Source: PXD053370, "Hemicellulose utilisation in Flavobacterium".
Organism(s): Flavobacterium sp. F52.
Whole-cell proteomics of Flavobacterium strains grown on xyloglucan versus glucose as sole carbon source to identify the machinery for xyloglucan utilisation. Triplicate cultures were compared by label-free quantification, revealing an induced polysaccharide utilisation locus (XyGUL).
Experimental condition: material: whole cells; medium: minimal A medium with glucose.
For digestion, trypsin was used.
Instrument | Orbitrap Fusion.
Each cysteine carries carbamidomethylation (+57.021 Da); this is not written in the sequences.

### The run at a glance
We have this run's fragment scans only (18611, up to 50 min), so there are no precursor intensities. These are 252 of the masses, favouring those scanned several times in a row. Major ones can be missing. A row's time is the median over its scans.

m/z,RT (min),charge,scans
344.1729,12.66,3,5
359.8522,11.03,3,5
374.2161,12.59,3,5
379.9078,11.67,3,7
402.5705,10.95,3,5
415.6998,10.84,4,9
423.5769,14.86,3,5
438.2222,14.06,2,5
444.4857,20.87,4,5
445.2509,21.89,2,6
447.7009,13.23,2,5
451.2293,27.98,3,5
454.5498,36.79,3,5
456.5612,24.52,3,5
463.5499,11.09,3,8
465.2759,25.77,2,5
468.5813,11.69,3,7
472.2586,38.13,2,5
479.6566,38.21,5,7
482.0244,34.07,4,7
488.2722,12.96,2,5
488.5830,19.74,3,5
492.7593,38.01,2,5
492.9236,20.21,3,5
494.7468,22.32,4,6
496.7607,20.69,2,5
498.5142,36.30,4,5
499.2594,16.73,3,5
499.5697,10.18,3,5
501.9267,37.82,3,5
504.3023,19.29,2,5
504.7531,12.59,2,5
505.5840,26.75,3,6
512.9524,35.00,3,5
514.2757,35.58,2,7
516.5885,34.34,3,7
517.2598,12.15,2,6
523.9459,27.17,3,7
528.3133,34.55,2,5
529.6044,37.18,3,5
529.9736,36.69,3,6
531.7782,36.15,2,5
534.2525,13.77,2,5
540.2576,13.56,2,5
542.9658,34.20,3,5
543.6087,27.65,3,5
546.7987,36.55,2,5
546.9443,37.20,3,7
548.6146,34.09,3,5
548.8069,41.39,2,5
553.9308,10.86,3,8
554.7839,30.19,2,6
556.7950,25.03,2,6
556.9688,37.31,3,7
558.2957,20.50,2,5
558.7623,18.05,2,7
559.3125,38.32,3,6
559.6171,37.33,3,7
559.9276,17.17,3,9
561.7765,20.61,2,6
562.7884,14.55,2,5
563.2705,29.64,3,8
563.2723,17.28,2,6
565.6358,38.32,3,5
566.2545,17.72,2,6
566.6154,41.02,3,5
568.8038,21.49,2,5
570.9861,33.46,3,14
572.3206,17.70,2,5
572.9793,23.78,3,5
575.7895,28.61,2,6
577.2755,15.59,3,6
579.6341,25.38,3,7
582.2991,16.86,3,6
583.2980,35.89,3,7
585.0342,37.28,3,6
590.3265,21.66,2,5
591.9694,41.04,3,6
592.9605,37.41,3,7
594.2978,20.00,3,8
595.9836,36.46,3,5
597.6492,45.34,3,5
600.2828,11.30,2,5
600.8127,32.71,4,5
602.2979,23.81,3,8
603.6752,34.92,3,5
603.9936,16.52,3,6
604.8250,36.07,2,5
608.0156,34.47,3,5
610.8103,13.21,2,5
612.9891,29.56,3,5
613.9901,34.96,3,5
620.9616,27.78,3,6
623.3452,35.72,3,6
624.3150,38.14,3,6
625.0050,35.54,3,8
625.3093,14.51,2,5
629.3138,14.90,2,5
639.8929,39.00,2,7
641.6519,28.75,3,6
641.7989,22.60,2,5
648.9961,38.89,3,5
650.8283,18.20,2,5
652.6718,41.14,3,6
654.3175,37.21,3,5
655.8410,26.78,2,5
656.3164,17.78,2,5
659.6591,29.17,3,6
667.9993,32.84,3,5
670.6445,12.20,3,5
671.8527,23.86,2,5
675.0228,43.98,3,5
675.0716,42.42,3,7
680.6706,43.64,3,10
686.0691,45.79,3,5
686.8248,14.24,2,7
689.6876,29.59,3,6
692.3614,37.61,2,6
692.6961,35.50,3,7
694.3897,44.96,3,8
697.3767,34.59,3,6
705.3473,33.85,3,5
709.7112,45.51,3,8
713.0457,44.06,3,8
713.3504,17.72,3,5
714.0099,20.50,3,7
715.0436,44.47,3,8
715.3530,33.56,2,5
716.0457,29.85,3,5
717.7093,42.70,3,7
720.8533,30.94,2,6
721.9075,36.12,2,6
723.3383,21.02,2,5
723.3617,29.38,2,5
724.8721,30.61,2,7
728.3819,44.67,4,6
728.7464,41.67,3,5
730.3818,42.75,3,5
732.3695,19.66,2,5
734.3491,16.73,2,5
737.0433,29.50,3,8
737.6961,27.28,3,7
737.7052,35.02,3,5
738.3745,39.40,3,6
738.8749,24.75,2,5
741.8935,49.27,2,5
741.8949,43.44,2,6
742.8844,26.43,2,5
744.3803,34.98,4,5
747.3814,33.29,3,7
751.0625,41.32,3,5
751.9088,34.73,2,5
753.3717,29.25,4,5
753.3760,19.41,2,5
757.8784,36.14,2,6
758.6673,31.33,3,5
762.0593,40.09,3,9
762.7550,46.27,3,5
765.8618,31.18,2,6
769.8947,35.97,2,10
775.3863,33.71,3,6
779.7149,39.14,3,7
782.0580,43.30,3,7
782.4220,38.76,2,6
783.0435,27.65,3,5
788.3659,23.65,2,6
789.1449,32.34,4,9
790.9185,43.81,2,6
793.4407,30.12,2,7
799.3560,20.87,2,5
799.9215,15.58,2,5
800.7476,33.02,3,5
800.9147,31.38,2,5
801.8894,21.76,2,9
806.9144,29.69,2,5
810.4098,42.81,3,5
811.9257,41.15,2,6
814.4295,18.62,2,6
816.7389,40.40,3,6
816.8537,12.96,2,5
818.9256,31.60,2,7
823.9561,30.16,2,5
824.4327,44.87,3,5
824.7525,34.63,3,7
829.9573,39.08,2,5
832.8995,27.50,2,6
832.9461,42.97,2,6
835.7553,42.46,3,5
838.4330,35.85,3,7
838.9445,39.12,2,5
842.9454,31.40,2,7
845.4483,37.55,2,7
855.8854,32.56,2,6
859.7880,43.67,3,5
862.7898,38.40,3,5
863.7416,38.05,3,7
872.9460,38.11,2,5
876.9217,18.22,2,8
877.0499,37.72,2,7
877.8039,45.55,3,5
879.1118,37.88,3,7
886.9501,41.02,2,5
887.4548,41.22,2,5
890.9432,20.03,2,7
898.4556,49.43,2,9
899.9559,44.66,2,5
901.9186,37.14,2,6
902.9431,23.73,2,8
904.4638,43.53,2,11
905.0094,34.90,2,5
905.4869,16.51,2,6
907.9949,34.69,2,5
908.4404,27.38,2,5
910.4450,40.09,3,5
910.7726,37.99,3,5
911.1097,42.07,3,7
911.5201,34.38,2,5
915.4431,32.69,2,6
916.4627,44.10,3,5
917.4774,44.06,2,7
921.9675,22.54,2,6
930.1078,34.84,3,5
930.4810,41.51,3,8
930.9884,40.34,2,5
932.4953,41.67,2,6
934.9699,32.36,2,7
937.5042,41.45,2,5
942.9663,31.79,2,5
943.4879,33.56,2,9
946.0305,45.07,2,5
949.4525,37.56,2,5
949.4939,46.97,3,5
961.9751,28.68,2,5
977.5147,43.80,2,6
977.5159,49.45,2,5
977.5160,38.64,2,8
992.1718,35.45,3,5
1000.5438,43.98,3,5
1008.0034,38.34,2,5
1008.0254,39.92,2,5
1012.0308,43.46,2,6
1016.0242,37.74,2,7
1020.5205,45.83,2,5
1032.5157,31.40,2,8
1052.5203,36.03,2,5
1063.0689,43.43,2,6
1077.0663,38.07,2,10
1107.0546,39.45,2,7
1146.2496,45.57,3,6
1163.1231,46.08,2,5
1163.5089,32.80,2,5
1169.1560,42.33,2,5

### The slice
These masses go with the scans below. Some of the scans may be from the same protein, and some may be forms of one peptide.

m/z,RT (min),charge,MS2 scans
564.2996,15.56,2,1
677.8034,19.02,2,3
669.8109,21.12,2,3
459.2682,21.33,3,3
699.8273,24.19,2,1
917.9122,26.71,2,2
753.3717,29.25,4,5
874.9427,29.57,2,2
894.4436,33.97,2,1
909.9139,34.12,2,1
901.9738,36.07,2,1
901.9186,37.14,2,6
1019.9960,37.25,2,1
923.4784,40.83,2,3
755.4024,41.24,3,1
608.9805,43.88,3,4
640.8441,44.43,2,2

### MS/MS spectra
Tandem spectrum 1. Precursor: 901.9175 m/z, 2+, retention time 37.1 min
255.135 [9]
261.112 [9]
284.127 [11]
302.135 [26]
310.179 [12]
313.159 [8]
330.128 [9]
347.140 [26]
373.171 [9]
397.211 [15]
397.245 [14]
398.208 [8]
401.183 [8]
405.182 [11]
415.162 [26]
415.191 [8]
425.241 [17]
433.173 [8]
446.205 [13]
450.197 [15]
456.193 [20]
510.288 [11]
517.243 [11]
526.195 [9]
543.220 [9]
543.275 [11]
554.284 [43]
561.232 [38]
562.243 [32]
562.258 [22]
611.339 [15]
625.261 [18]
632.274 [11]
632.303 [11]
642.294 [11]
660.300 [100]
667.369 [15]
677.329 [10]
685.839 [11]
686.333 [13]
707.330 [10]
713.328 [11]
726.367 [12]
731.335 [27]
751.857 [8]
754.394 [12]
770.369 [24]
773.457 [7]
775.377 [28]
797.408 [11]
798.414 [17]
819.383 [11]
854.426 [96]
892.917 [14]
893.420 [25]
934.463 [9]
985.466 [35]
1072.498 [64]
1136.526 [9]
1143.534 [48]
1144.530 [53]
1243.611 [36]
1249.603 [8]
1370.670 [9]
Peptide call: DVSMQVASMGADTLSYK, 0.99
Ions assigned: b6 = 660.30, y8 = 854.43, y10 = 1072.50, y11 iso1 = 1144.53, y11 = 1143.53, b5 = 561.23, y9 = 985.47, b7 = 731.34, b4-H2O = 415.16, SMQ internal = 347.14, b3 = 302.14, precursor-NH3^2+ = 893.42, y3 = 397.21, y5 = 611.34, precursor-H2O^2+ = 892.92, VSMQ internal = 446.21, y6 = 726.37, y2 = 310.18, b6-H2O = 642.29, y7 = 797.41, a4 = 405.18, b3-H2O = 284.13, a6 = 632.30, y13^2+ = 685.84, b7-H2O = 713.33, y4 = 510.29, y13-NH3^2+ = 677.33, y13 = 1370.67, b5-H2O = 543.22, b4 = 433.17

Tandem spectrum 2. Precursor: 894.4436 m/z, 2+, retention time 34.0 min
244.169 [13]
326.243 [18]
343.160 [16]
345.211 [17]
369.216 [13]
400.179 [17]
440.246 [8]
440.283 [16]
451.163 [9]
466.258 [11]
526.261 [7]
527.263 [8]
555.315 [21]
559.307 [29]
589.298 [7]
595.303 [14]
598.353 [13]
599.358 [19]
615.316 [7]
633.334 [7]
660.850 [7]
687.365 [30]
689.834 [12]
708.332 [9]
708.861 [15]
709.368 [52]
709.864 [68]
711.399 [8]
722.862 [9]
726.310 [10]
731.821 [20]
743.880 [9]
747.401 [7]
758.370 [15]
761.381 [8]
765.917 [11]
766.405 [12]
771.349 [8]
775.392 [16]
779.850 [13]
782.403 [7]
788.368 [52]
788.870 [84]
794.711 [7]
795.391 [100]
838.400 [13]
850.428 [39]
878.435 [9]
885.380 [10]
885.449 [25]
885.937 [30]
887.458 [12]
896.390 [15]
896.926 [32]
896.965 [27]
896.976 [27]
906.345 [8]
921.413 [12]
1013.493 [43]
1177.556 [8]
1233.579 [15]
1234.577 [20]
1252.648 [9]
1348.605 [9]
Peptide call: LVLNDGYYYQDVTPK, 0.99
From: Lipopolysaccharide export system permease protein (BB050_00533, A0AAC9CX91, Flavobacterium anhuiense)
Ions assigned: y13^2+ iso1 = 788.87, y13^2+ = 788.37, y8 = 1013.49, y7 = 850.43, y6 = 687.37, precursor-NH3^2+ = 885.94, y5 = 559.31, precursor-H2O^2+ = 885.45, b5 = 555.32, y12^2+ = 731.82, y10 iso1 = 1234.58, b3 = 326.24, y3 = 345.21, LNDG internal = 400.18, LND internal = 343.16, b4 = 440.28, b7 = 775.39, y10 = 1233.58, b7-NH3 = 758.37, b6-NH3 = 595.30, y13-NH3^2+ = 779.85, y2 = 244.17, y11 = 1348.61, a7 = 747.40

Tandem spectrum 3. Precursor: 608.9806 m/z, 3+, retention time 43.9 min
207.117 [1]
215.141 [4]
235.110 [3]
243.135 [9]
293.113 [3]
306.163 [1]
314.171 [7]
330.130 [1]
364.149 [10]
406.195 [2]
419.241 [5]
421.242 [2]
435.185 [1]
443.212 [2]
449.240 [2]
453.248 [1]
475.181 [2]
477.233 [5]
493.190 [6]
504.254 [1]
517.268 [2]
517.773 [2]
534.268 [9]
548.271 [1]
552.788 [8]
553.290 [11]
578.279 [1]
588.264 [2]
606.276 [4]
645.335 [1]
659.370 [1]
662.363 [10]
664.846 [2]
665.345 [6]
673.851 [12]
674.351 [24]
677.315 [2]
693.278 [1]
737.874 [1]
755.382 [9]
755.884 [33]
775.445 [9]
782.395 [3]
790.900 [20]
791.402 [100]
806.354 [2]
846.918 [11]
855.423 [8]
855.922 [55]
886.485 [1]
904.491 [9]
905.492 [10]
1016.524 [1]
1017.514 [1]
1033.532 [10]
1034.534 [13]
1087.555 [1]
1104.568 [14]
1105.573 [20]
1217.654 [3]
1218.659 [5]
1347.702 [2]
Peptide call: unknown

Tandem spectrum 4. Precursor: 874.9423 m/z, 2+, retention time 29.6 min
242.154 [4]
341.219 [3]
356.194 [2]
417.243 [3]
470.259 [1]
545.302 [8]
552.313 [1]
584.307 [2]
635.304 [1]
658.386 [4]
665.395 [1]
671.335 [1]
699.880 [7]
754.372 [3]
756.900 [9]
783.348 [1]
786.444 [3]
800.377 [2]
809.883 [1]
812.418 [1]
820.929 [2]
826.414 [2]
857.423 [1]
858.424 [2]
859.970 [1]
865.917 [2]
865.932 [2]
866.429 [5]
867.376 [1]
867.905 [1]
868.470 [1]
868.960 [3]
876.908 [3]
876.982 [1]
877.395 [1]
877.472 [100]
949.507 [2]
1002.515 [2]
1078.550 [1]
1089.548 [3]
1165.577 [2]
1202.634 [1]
Peptide call: LQVENSEYQIQEIR, 0.99
From: Outer membrane efflux protein (NU08_0838, A0A444W314, Flavobacterium anhuiense)
Ions assigned: y4 = 545.30, precursor-NH3^2+ = 866.43, y5 = 658.39, b3 = 341.22, y6 = 786.44, y12^2+ = 754.37, y3 = 417.24, y7 = 949.51, y9 = 1165.58, b7 = 800.38, b5 = 584.31, precursor-H2O^2+ = 865.93, b4 = 470.26, y8 = 1078.55, b6 = 671.34, y13-NH3^2+ = 809.88, b7-NH3 = 783.35

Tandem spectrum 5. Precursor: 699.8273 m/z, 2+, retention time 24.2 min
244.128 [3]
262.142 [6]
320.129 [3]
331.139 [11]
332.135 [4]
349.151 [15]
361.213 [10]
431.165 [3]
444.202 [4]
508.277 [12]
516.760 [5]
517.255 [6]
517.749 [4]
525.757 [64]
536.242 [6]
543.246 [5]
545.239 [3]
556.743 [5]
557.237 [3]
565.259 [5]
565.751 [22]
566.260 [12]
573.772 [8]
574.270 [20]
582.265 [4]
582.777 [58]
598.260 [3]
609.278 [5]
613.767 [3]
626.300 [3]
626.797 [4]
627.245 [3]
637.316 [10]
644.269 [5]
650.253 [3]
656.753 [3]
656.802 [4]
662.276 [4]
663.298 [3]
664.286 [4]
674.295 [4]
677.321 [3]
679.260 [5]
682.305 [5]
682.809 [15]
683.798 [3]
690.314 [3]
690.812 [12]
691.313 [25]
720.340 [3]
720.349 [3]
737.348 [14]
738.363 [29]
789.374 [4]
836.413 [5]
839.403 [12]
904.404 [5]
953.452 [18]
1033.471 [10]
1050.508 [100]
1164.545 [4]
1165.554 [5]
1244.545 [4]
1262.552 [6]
Peptide call: FSNPNTTEFVDK, 0.99
From: a variant or close relative of O-succinylhomoserine sulfhydrylase (metZ, A0A444W336, Flavobacterium anhuiense)
Ions assigned: y9 = 1050.51, y9^2+ = 525.76, y10^2+ = 582.78, y6 = 738.36, precursor-NH3^2+ = 691.31, y10-NH3^2+ = 574.27, y8 = 953.45, b3 = 349.15, precursor-H2O^2+ = 690.81, y4 = 508.28, y7 = 839.40, b3-H2O = 331.14, y3 = 361.21, y9-NH3 = 1033.47, y5 = 637.32, y10-H2O^2+ = 573.77, y2 = 262.14, y10 iso1 = 1165.55, y9-H2O^2+ = 516.76, b6-NH3 = 644.27, y10 = 1164.55, y11^2+ iso1 = 626.80, y2-H2O = 244.13, y6-H2O = 720.35, y11^2+ = 626.30

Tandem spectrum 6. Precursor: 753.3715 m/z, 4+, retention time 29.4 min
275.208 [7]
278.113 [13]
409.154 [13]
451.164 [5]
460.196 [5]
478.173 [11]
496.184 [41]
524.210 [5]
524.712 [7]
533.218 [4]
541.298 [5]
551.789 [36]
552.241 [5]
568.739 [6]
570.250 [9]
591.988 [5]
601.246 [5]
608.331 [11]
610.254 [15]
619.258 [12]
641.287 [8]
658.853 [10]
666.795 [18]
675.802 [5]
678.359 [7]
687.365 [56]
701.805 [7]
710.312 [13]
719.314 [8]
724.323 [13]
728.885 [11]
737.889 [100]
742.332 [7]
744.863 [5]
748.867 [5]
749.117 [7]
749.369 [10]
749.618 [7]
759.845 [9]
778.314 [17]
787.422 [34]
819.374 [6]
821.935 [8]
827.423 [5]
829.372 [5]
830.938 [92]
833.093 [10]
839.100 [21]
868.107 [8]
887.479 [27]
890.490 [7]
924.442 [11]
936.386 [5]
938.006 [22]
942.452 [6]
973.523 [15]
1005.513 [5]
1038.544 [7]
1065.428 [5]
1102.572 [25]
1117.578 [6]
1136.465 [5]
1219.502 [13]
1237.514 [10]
Peptide call: YNMSPGQGTEATISVTGTLPN[+0.9840]GDKVTDKK, 0.98
Ions assigned: y14^2+ = 737.89, y16^2+ = 830.94, y13^2+ = 687.37, b4 = 496.18, y10^2+ = 551.79, y15^2+ = 787.42, y17^2+ = 887.48, y10 = 1102.57, y18^2+ = 938.01, y25^3+ = 839.10, b7 = 778.31, y19^2+ = 973.52, b12-H2O = 1219.50, b2 = 278.11, b3 = 409.15, y14-H2O^2+ = 728.89, b4-H2O = 478.17, y11^2+ = 608.33, b12 = 1237.51, precursor-NH3^4+ iso1 = 749.37, y12^2+ = 658.85, PGQGTE internal = 570.25, y16-H2O^2+ = 821.94, y26^3+ = 868.11, y13-H2O^2+ = 678.36, precursor-NH3^4+ iso2 = 749.62, precursor-NH3^4+ = 749.12, y8 = 890.49, y2 = 275.21, b10 = 1065.43, b11 = 1136.47, y9 = 1005.51, b9 = 936.39, precursor-H2O^4+ = 748.87, y17^3+ = 591.99

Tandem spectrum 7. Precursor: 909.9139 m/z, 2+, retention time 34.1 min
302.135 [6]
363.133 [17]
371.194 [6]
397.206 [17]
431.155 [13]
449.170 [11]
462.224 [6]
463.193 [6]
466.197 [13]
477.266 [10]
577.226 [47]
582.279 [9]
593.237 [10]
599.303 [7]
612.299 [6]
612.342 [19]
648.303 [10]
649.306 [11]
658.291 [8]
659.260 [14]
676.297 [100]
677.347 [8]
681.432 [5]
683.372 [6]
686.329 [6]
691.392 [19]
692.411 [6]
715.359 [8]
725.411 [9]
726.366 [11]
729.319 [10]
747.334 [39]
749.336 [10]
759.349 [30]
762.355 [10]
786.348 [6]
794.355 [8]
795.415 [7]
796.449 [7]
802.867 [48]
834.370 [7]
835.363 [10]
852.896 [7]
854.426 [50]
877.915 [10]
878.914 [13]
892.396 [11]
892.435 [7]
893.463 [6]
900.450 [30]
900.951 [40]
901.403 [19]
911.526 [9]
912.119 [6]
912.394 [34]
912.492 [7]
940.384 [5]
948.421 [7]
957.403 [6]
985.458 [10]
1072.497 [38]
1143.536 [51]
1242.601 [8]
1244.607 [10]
Relative to scan 1, the neutral mass is about 15.99 Da heavier. Recurring here: that scan's b3, y3, y6, y8, y9, y10 and y11. Moved by the same mass: scan 1's b4 to 449.17, b5 to 577.23, b6 to 676.30, b7 to 747.33.
Peptide call: DVSM[+15.9949]QVASMGADTLSYK, 0.99
Ions assigned: b6 = 676.30, y11 = 1143.54, y8 = 854.43, y15^2+ = 802.87, b5 = 577.23, b7 = 747.33, y10 = 1072.50, y14^2+ = 759.35, precursor-NH3^2+ = 901.40, y3 = 397.21, SM[+15.9949]Q internal = 363.13, b4-H2O = 431.16, b4 = 449.17, y6 = 726.37, b7-H2O = 729.32, a6 = 648.30, precursor-CH4SO^2+ = 877.92, y9 = 985.46, y15-NH3^2+ = 794.36, b6-H2O = 658.29, y12 = 1242.60, b8 = 834.37, b3 = 302.14, b6-CH4SO = 612.30

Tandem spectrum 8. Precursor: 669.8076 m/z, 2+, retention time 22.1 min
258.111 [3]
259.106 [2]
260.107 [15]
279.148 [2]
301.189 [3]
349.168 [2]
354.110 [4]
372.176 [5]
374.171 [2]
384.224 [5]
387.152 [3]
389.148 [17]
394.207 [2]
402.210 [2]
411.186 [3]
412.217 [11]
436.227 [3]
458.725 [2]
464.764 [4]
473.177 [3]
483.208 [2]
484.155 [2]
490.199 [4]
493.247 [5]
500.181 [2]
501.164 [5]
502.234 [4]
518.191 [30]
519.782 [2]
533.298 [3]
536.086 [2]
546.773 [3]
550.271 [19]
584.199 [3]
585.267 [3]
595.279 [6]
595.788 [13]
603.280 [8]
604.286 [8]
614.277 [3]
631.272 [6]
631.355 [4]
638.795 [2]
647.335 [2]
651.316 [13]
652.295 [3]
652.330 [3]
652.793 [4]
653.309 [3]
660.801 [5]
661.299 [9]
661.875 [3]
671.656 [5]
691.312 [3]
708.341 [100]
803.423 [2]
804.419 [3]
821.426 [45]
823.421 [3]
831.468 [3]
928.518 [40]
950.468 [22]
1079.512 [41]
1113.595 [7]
Peptide call: MQEEIGTGGGGFR, 0.99
From: Peptidase (BB050_01511, A0AAC9GHT7, Flavobacterium anhuiense)
Ions assigned: y8 = 708.34, y9 = 821.43, y11 = 1079.51, b4 = 518.19, y10 = 950.47, y6 = 550.27, b3 = 389.15, b2 = 260.11, y7 = 651.32, precursor-NH3^2+ = 661.30, y12^2+ = 604.29, a5 = 603.28, b5 = 631.27, y12-H2O^2+ = 595.28, y5 = 493.25, b4-NH3 = 501.16, EEI internal = 372.18, precursor-H2O^2+ = 660.80, a4 = 490.20, y8-NH3 = 691.31, QEE internal = 387.15, y4 = 436.23, b4-H2O = 500.18, y9-H2O = 803.42, y9-H2O^2+ = 402.21

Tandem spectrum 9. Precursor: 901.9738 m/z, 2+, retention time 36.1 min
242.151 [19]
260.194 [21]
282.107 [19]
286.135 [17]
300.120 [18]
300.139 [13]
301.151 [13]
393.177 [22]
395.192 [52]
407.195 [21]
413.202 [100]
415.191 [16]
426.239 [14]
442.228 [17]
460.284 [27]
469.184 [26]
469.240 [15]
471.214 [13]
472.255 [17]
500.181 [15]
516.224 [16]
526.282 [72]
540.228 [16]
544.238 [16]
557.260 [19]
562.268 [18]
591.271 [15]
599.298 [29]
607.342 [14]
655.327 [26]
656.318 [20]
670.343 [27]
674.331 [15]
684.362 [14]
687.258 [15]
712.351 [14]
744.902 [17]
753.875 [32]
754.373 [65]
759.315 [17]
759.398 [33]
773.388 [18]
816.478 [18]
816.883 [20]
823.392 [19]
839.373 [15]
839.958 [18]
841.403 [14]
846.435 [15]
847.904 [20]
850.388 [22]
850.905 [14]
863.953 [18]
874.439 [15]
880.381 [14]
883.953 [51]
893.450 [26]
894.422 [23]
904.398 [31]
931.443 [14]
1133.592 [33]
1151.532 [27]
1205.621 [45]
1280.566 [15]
Peptide call: unidentified

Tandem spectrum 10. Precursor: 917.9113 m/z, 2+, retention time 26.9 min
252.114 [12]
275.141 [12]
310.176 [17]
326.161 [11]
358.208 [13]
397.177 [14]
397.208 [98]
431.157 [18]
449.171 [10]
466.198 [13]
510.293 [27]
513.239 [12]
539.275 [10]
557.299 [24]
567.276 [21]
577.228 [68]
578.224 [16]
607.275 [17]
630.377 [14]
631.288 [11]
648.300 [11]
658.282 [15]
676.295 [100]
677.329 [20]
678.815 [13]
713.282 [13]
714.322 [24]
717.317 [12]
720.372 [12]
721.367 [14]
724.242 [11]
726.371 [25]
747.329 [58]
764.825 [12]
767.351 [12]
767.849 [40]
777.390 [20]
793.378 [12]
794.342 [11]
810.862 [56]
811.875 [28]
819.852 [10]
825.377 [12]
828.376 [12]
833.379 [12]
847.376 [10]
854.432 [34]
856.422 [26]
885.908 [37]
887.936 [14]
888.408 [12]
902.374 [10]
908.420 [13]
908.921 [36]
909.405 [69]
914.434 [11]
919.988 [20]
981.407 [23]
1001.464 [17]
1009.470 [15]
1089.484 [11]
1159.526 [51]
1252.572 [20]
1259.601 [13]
Against scan 7, the neutral mass is about 15.99 Da heavier. The peaks in common include that scan's b4, b5, b6, b7, y3, y6 and y8. Shifted by that mass, divided by the ion's charge: that scan's y9 to 1001.46, y11 to 1159.53, y14^2+ to 767.35, y15^2+ to 810.86.
Peptide call: DVSM[+15.9949]QVASM[+15.9949]GADTLSYK, 0.99
Ions assigned: b6 = 676.30, y3 = 397.21, precursor-NH3^2+ = 909.41, b5 = 577.23, b7 = 747.33, y15^2+ = 810.86, y11 = 1159.53, precursor-H2O^2+ = 908.92, y8 = 854.43, y4 = 510.29, y6 = 726.37, b9 = 981.41, b4-H2O = 431.16, y9 = 1001.46, y2 = 310.18, b6-H2O = 658.28, y14^2+ = 767.35, a6 = 648.30, b4 = 449.17

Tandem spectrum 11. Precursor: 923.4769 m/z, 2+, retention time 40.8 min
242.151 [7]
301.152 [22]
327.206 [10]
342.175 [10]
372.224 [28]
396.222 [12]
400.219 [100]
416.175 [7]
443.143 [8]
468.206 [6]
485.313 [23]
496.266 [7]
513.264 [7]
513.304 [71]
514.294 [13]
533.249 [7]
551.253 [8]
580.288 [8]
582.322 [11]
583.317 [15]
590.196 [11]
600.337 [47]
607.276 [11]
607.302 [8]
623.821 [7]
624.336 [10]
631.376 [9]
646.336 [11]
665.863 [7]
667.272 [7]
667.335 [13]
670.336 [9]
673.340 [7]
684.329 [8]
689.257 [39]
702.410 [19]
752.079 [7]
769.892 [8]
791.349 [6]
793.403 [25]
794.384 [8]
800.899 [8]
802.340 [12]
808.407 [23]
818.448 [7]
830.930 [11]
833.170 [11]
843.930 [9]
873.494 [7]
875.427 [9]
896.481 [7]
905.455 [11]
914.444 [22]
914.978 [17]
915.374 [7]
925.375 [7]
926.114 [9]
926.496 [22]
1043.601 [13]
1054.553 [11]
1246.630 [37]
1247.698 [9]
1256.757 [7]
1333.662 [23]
Peptide call: SVNVISPENIFIEEGAK, 0.90
From: Nucleoside-diphosphate-sugar pyrophosphorylase/translation initiation factor 2B gamma/epsilon subunits-like protein (NU08_3239, A0A444VVM1, Flavobacterium anhuiense)
Ions assigned: b4 = 400.22, b5 = 513.30, b6 = 600.34, y11 = 1246.63, a4 = 372.22, y7 = 793.40, y12 = 1333.66, b3 = 301.15, precursor-NH3^2+ = 914.98, b6-NH3 = 583.32, y12^2+ = 667.34, b6-H2O = 582.32, y6 = 646.34, NVI internal = 327.21, y5 = 533.25, y11^2+ = 623.82

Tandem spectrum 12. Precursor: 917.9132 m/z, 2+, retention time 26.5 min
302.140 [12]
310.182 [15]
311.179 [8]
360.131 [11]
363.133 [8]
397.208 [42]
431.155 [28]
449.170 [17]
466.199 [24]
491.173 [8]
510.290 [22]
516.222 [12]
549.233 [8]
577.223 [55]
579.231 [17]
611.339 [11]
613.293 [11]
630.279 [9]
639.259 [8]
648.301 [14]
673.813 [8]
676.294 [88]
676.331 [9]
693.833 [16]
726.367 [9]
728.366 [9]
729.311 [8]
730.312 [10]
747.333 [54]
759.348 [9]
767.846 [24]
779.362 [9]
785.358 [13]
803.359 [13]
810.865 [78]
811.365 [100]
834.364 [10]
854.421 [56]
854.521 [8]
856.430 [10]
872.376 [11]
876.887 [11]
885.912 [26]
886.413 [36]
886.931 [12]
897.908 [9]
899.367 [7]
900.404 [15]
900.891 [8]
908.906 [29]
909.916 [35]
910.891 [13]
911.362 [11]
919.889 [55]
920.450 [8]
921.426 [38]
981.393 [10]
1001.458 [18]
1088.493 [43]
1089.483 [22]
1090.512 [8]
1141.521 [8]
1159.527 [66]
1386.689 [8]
The same precursor as scan 10 and at about the same time. Shared peaks include that scan's b9, y3, y4, y6, y8, y9, y11 and y15^2+.
Peptide call: DVSM[+15.9949]QVASM[+15.9949]GADTLSYK, 0.99
Ions assigned: y15^2+ iso1 = 811.37, b6 = 676.29, y15^2+ = 810.87, y11 = 1159.53, y8 = 854.42, b5 = 577.22, b7 = 747.33, y10 = 1088.49, y3 = 397.21, precursor-CH4SO^2+ iso1 = 886.41, precursor-H2O^2+ = 908.91, b4-H2O = 431.16, precursor-CH4SO^2+ = 885.91, y4 = 510.29, y9 = 1001.46, b4 = 449.17, y13^2+ = 693.83, a6 = 648.30, y5 = 611.34, b9 = 981.39, b7-NH3 = 730.31, b8 = 834.36, y6 = 726.37, SM[+15.9949]Q internal = 363.13, y11-H2O = 1141.52, a5 = 549.23

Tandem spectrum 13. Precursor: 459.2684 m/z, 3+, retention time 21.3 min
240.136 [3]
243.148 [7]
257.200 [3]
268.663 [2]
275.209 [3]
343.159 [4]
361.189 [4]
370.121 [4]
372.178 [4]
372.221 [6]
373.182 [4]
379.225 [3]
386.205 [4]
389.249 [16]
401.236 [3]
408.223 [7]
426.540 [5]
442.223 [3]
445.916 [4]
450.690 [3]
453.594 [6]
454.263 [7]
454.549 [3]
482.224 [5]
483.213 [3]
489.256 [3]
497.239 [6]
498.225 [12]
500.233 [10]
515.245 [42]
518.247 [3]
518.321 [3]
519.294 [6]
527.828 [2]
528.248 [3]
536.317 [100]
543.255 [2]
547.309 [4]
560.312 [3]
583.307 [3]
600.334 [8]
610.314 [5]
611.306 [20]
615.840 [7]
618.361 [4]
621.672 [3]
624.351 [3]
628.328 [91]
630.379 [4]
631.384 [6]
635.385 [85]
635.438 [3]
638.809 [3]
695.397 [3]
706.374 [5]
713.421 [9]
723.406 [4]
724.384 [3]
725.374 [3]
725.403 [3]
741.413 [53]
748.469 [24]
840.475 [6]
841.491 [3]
Peptide call: KQEELLVFNKK, 0.99
From: Outer membrane efflux protein (NU08_0838, A0A444W314, Flavobacterium anhuiense)
Ions assigned: y4 = 536.32, b5 = 628.33, y5 = 635.39, b6 = 741.41, b4 = 515.25, y6 = 748.47, b5-NH3 = 611.31, y3 = 389.25, QEEL internal = 500.23, a6 = 713.42, a5 = 600.33, y10-NH3^2+ = 615.84, y4-NH3 = 519.29, b4-H2O = 497.24, b7 = 840.48, y3-NH3 = 372.22, precursor-NH3^3+ = 453.59, b5-H2O = 610.31, VFN internal = 361.19, y5-NH3 = 618.36, b3 = 386.21, EEL internal = 372.18, b6-H2O = 723.41, y10^2+ = 624.35, y2 = 275.21, b6-NH3 = 724.38, b2-NH3 = 240.14, y4^2+ = 268.66

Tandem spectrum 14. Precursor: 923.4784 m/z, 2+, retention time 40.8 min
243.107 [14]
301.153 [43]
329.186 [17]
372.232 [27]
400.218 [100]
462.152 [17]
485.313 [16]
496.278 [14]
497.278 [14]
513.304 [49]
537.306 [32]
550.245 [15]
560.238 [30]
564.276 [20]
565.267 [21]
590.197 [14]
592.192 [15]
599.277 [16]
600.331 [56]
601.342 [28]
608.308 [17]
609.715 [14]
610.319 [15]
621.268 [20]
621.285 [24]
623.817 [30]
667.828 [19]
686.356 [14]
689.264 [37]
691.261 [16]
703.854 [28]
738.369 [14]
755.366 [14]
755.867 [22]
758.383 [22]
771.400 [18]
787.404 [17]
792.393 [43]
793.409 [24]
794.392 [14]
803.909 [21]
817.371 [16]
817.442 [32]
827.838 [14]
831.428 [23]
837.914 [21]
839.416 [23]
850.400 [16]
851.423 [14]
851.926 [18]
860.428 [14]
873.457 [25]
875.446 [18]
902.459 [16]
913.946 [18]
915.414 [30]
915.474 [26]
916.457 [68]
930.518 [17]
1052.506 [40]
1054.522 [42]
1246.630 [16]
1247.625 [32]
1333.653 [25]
Same precursor as scan 11 and at about the same time. The peaks in common include that scan's b3, b4, b5, b6, y7, y11, y11^2+ and y12.
Peptide call: SVNVISPENIFIEEGAK, 0.90
From: Nucleoside-diphosphate-sugar pyrophosphorylase/translation initiation factor 2B gamma/epsilon subunits-like protein (NU08_3239, A0A444VVM1, Flavobacterium anhuiense)
Ions assigned: b4 = 400.22, b6 = 600.33, b5 = 513.30, b3 = 301.15, y11^2+ = 623.82, y12 = 1333.65, y7 = 793.41, y11 = 1246.63, b5-NH3 = 496.28

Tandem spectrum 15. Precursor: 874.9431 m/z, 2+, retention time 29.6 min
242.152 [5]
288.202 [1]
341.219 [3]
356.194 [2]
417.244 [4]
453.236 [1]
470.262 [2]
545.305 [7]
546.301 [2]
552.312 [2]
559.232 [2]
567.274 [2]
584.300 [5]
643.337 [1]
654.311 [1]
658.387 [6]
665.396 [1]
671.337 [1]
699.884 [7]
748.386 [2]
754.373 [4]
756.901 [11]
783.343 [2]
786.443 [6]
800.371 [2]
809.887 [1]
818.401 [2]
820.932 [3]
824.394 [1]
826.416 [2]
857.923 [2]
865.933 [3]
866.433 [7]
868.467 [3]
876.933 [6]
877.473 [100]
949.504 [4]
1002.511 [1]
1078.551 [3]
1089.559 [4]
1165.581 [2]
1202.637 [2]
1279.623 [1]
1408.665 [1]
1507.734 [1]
Same precursor as scan 4 and at about the same time. Shared peaks include that scan's y3, y4, y5, y6, y7, y8, y9 and y12^2+.
Peptide call: LQVENSEYQIQEIR, 0.99
From: Outer membrane efflux protein (NU08_0838, A0A444W314, Flavobacterium anhuiense)
Ions assigned: y4 = 545.31, precursor-NH3^2+ = 866.43, y6 = 786.44, y5 = 658.39, b2 = 242.15, b5 = 584.30, y3 = 417.24, y12^2+ = 754.37, y7 = 949.50, b3 = 341.22, precursor-H2O^2+ = 865.93, y8 = 1078.55, y13^2+ = 818.40, b4 = 470.26, y9 = 1165.58, b5-NH3 = 567.27, b7 = 800.37, b7-NH3 = 783.34, b4-NH3 = 453.24, y10 = 1279.62, a6 = 643.34, y2 = 288.20, b6 = 671.34, y12 = 1507.73, b6-NH3 = 654.31, y13-NH3^2+ = 809.89, y11 = 1408.67

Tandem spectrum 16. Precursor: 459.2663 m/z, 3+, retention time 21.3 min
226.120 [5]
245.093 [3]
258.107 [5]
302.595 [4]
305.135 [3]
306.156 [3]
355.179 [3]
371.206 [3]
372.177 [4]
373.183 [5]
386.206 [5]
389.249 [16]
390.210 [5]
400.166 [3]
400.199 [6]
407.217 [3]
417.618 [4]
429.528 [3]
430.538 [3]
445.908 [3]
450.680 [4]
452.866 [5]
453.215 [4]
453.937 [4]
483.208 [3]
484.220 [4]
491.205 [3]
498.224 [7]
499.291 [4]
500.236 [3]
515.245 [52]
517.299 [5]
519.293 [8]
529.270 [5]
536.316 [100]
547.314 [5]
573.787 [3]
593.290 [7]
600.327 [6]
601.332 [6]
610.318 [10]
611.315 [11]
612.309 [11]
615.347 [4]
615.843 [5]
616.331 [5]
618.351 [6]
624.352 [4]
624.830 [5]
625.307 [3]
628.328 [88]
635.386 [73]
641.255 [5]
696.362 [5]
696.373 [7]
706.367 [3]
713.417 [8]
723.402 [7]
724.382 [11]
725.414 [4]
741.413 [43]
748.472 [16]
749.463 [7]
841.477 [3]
Same precursor as scan 13 and at about the same time. Recurring here: scan 13's b4, b5, b6, y3, y4, y5, y6 and y10^2+.
Peptide call: KQEELLVFNKK, 0.99
From: Outer membrane efflux protein (NU08_0838, A0A444W314, Flavobacterium anhuiense)
Ions assigned: y4 = 536.32, b5 = 628.33, y5 = 635.39, b4 = 515.25, b6 = 741.41, y6 = 748.47, y3 = 389.25, b6-NH3 = 724.38, b5-H2O = 610.32, a6 = 713.42, y4-NH3 = 519.29, b6-H2O = 723.40, FNK internal = 390.21, b3 = 386.21, QE internal = 258.11, y10-NH3^2+ = 615.84, y10^2+ = 624.35, b10^2+ = 615.35, EEL internal = 372.18, b5-NH3^2+ = 306.16, QEEL internal = 500.24, b6^2+ = 371.21

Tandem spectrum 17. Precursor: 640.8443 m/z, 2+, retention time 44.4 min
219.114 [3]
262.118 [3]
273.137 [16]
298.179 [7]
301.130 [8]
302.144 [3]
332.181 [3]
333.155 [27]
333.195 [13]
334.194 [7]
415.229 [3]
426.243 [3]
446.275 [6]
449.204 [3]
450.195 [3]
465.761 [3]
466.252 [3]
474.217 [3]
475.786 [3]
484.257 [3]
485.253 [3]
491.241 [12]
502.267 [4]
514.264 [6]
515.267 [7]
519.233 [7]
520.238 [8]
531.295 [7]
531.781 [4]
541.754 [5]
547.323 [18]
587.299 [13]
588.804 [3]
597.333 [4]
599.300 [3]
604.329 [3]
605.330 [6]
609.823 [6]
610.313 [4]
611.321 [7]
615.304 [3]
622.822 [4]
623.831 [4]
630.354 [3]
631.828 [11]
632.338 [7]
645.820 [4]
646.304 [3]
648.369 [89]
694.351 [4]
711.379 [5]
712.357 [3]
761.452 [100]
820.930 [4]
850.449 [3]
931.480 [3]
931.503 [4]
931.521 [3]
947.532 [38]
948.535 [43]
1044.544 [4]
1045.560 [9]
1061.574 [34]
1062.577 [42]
Peptide call: AFNWITTLWK isolated at M+1, 0.90
From: Cytochrome c oxidase subunit 1 (coxN, A0A1G5AK85, Flavobacterium anhuiense)
Ions assigned: y6 = 761.45, y5 = 648.37, y7 iso1 = 948.54, y8 iso1 = 1062.58, y7 = 947.53, y8 = 1061.57, b3 = 333.16, y4 = 547.32, y2 = 333.20, a4 = 491.24, precursor-NH3^2+ = 631.83, b4 iso1 = 520.24, NW internal = 301.13, b4 = 519.23, y8^2+ = 531.30, y3 = 446.28, y8-NH3 = 1044.54, WITT internal = 502.27, FN internal = 262.12, b2 = 219.11, y7-NH3^2+ = 465.76, y5-H2O = 630.35

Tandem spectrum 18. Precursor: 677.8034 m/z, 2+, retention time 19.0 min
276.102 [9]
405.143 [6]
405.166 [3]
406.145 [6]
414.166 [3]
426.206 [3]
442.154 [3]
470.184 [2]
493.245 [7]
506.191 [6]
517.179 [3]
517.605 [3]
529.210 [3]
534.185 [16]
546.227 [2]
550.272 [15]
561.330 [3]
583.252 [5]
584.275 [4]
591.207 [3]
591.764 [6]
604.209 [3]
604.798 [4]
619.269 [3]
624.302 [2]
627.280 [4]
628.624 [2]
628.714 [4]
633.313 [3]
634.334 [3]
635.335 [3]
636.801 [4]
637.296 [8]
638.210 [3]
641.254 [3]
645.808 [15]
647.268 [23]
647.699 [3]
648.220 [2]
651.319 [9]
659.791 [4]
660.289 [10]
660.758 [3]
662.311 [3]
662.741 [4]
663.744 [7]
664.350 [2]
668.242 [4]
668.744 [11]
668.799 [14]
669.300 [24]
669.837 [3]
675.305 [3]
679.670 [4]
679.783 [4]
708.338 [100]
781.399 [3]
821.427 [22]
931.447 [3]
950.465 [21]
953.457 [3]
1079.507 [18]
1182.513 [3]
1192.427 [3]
Compared with scan 8, the neutral mass is about 15.99 Da heavier. Shared peaks include scan 8's y5, y6, y7, y8, y9, y10 and y11. Shifted by that mass: that scan's b2 to 276.10, b3 to 405.14, b4 to 534.19, b5 to 647.27.
Peptide call: M[+15.9949]QEEIGTGGGGFR, 0.99
From: Peptidase (BB050_01511, A0AAC9GHT7, Flavobacterium anhuiense)
Ions assigned: y8 = 708.34, b5 = 647.27, y9 = 821.43, y10 = 950.47, y11 = 1079.51, b4 = 534.19, precursor-CH4SO^2+ = 645.81, y6 = 550.27, precursor-H2O^2+ = 668.80, b2 = 276.10, y7 = 651.32, y5 = 493.25, a4 = 506.19, b3 = 405.14, a5 = 619.27, y7-H2O = 633.31, b4-CH4SO = 470.18

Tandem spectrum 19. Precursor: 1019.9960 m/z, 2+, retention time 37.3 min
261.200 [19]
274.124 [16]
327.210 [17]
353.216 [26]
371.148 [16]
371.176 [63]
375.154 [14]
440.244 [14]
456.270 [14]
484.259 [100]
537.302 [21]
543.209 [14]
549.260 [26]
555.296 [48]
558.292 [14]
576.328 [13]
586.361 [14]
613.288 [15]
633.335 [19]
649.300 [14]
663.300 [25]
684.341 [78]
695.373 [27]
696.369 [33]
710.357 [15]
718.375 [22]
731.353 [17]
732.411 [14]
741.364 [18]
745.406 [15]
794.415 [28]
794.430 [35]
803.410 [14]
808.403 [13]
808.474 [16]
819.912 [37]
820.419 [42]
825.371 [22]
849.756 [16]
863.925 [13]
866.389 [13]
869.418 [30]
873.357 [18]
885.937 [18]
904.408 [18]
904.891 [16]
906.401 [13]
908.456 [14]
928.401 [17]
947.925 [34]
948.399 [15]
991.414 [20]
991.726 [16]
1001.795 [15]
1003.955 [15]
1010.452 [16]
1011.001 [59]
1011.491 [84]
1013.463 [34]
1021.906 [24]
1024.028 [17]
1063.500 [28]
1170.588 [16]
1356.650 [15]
Peptide call: PAMAIAEGQFNDVGTYNIK, 0.99
From: Lipopolysaccharide export system permease protein (BB050_00533, A0AAC9CX91, Flavobacterium anhuiense)
Ions assigned: b5 = 484.26, precursor-NH3^2+ = 1011.49, b7 = 684.34, b4 = 371.18, precursor-H2O^2+ = 1011.00, b6 = 555.30, y7 = 794.43, b9 = 869.42, y6 = 695.37, y4 = 537.30, b8 = 741.36, AMA internal = 274.12, y10 = 1170.59

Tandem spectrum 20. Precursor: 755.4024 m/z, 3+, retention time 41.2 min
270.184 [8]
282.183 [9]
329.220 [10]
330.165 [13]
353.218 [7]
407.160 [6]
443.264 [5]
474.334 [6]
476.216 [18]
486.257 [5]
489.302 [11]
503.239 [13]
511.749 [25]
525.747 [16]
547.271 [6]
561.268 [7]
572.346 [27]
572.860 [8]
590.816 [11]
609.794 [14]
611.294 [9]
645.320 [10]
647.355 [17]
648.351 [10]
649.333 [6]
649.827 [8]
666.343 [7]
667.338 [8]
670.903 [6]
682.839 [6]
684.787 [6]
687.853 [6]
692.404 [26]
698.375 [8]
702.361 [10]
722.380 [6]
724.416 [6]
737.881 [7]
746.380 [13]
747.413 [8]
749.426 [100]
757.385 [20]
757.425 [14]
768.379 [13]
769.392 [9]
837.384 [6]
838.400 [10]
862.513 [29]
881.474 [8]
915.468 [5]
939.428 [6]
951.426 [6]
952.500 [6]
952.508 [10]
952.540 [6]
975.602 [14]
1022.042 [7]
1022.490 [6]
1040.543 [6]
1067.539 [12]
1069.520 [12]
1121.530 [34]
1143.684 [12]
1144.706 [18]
Peptide call: LASGNAHADNVAPALLGGFTLVR, 0.90
Ions assigned: y7 = 749.43, b12 = 1121.53, y8 = 862.51, y11^2+ = 572.35, y6 = 692.40, b10^2+ = 476.22, b11^2+ = 525.75, y9 = 975.60, b13^2+ = 609.79, y11 = 1143.68, y22-NH3^2+ = 1067.54, b14^2+ = 645.32, PAL internal = 282.18, b12^2+ = 561.27, APAL internal = 353.22, y21^2+ = 1040.54, b10 = 951.43, b9 = 837.38

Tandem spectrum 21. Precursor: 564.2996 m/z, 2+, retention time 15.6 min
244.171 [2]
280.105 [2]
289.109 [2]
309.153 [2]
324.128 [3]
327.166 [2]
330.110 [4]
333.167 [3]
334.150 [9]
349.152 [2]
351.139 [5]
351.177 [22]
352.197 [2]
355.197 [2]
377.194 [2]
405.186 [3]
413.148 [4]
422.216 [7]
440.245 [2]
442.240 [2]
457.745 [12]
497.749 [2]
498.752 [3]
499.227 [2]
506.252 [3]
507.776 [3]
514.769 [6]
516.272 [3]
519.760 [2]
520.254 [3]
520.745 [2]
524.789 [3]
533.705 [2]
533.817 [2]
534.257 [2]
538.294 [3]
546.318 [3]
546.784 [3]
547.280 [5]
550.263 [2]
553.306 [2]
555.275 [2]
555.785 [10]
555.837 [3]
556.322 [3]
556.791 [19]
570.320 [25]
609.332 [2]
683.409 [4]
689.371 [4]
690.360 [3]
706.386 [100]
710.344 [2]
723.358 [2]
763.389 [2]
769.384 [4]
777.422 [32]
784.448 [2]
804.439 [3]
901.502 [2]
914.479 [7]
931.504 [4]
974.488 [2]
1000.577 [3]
Peptide call: VNHAPAISYR, 0.99
From: Peptidase (BB050_01511, A0AAC9GHT7, Flavobacterium anhuiense)
Ions assigned: y6 = 706.39, y7 = 777.42, b3 = 351.18, y8^2+ = 457.75, precursor-NH3^2+ = 555.79, b3-NH3 = 334.15, y8 = 914.48, b4 = 422.22, y9^2+ = 514.77, b4-NH3 = 405.19, y4 = 538.29, b3-H2O = 333.17, y9-NH3^2+ = 506.25, HAPA internal = 377.19, b7^2+ = 352.20, y5 = 609.33

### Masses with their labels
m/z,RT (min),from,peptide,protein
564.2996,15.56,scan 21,VNHAPAISYR,Peptidase (A0AAC9GHT7)
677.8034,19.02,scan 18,M[+15.9949]QEEIGTGGGGFR,Peptidase (A0AAC9GHT7)
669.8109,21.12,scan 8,MQEEIGTGGGGFR,Peptidase (A0AAC9GHT7)
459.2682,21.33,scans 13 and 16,KQEELLVFNKK,Outer membrane efflux protein (A0A444W314)
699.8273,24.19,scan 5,FSNPNTTEFVDK,a variant or close relative of metZ
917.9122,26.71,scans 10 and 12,DVSM[+15.9949]QVASM[+15.9949]GADTLSYK,-
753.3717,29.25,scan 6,YNMSPGQGTEATISVTGTLPN[+0.9840]GDKVTDKK,-
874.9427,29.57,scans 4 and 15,LQVENSEYQIQEIR,Outer membrane efflux protein (A0A444W314)
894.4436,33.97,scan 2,LVLNDGYYYQDVTPK,Lipopolysaccharide export system permease protein (A0AAC9CX91)
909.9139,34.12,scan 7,DVSM[+15.9949]QVASMGADTLSYK,-
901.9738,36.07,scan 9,unassigned,-
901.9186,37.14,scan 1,DVSMQVASMGADTLSYK,-
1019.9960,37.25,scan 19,PAMAIAEGQFNDVGTYNIK,Lipopolysaccharide export system permease protein (A0AAC9CX91)
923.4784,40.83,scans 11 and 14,SVNVISPENIFIEEGAK,Nucleoside-diphosphate-sugar pyrophosphorylase/translation initiation factor 2B gamma/epsilon subunits-like protein (A0A444VVM1)
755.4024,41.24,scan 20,LASGNAHADNVAPALLGGFTLVR,-
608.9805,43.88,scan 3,unassigned,-
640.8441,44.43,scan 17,AFNWITTLWK isolated at M+1,coxN

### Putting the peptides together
- Scans 2 and 19: 2 peptides of Lipopolysaccharide export system permease protein (BB050_00533, A0AAC9CX91, Flavobacterium anhuiense). These scans cover residues 141-159 and 208-222 of its 484 residues.
- Scans 4, 13, 15 and 16: 2 peptides of Outer membrane efflux protein (NU08_0838, A0A444W314, Flavobacterium anhuiense). These scans cover residues 43-56 and 262-272 of its 443 residues.
- Scans 8, 18 and 21: 2 peptides of Peptidase (BB050_01511, A0AAC9GHT7, Flavobacterium anhuiense). These scans cover residues 51-60 and 240-252 of its 332 residues.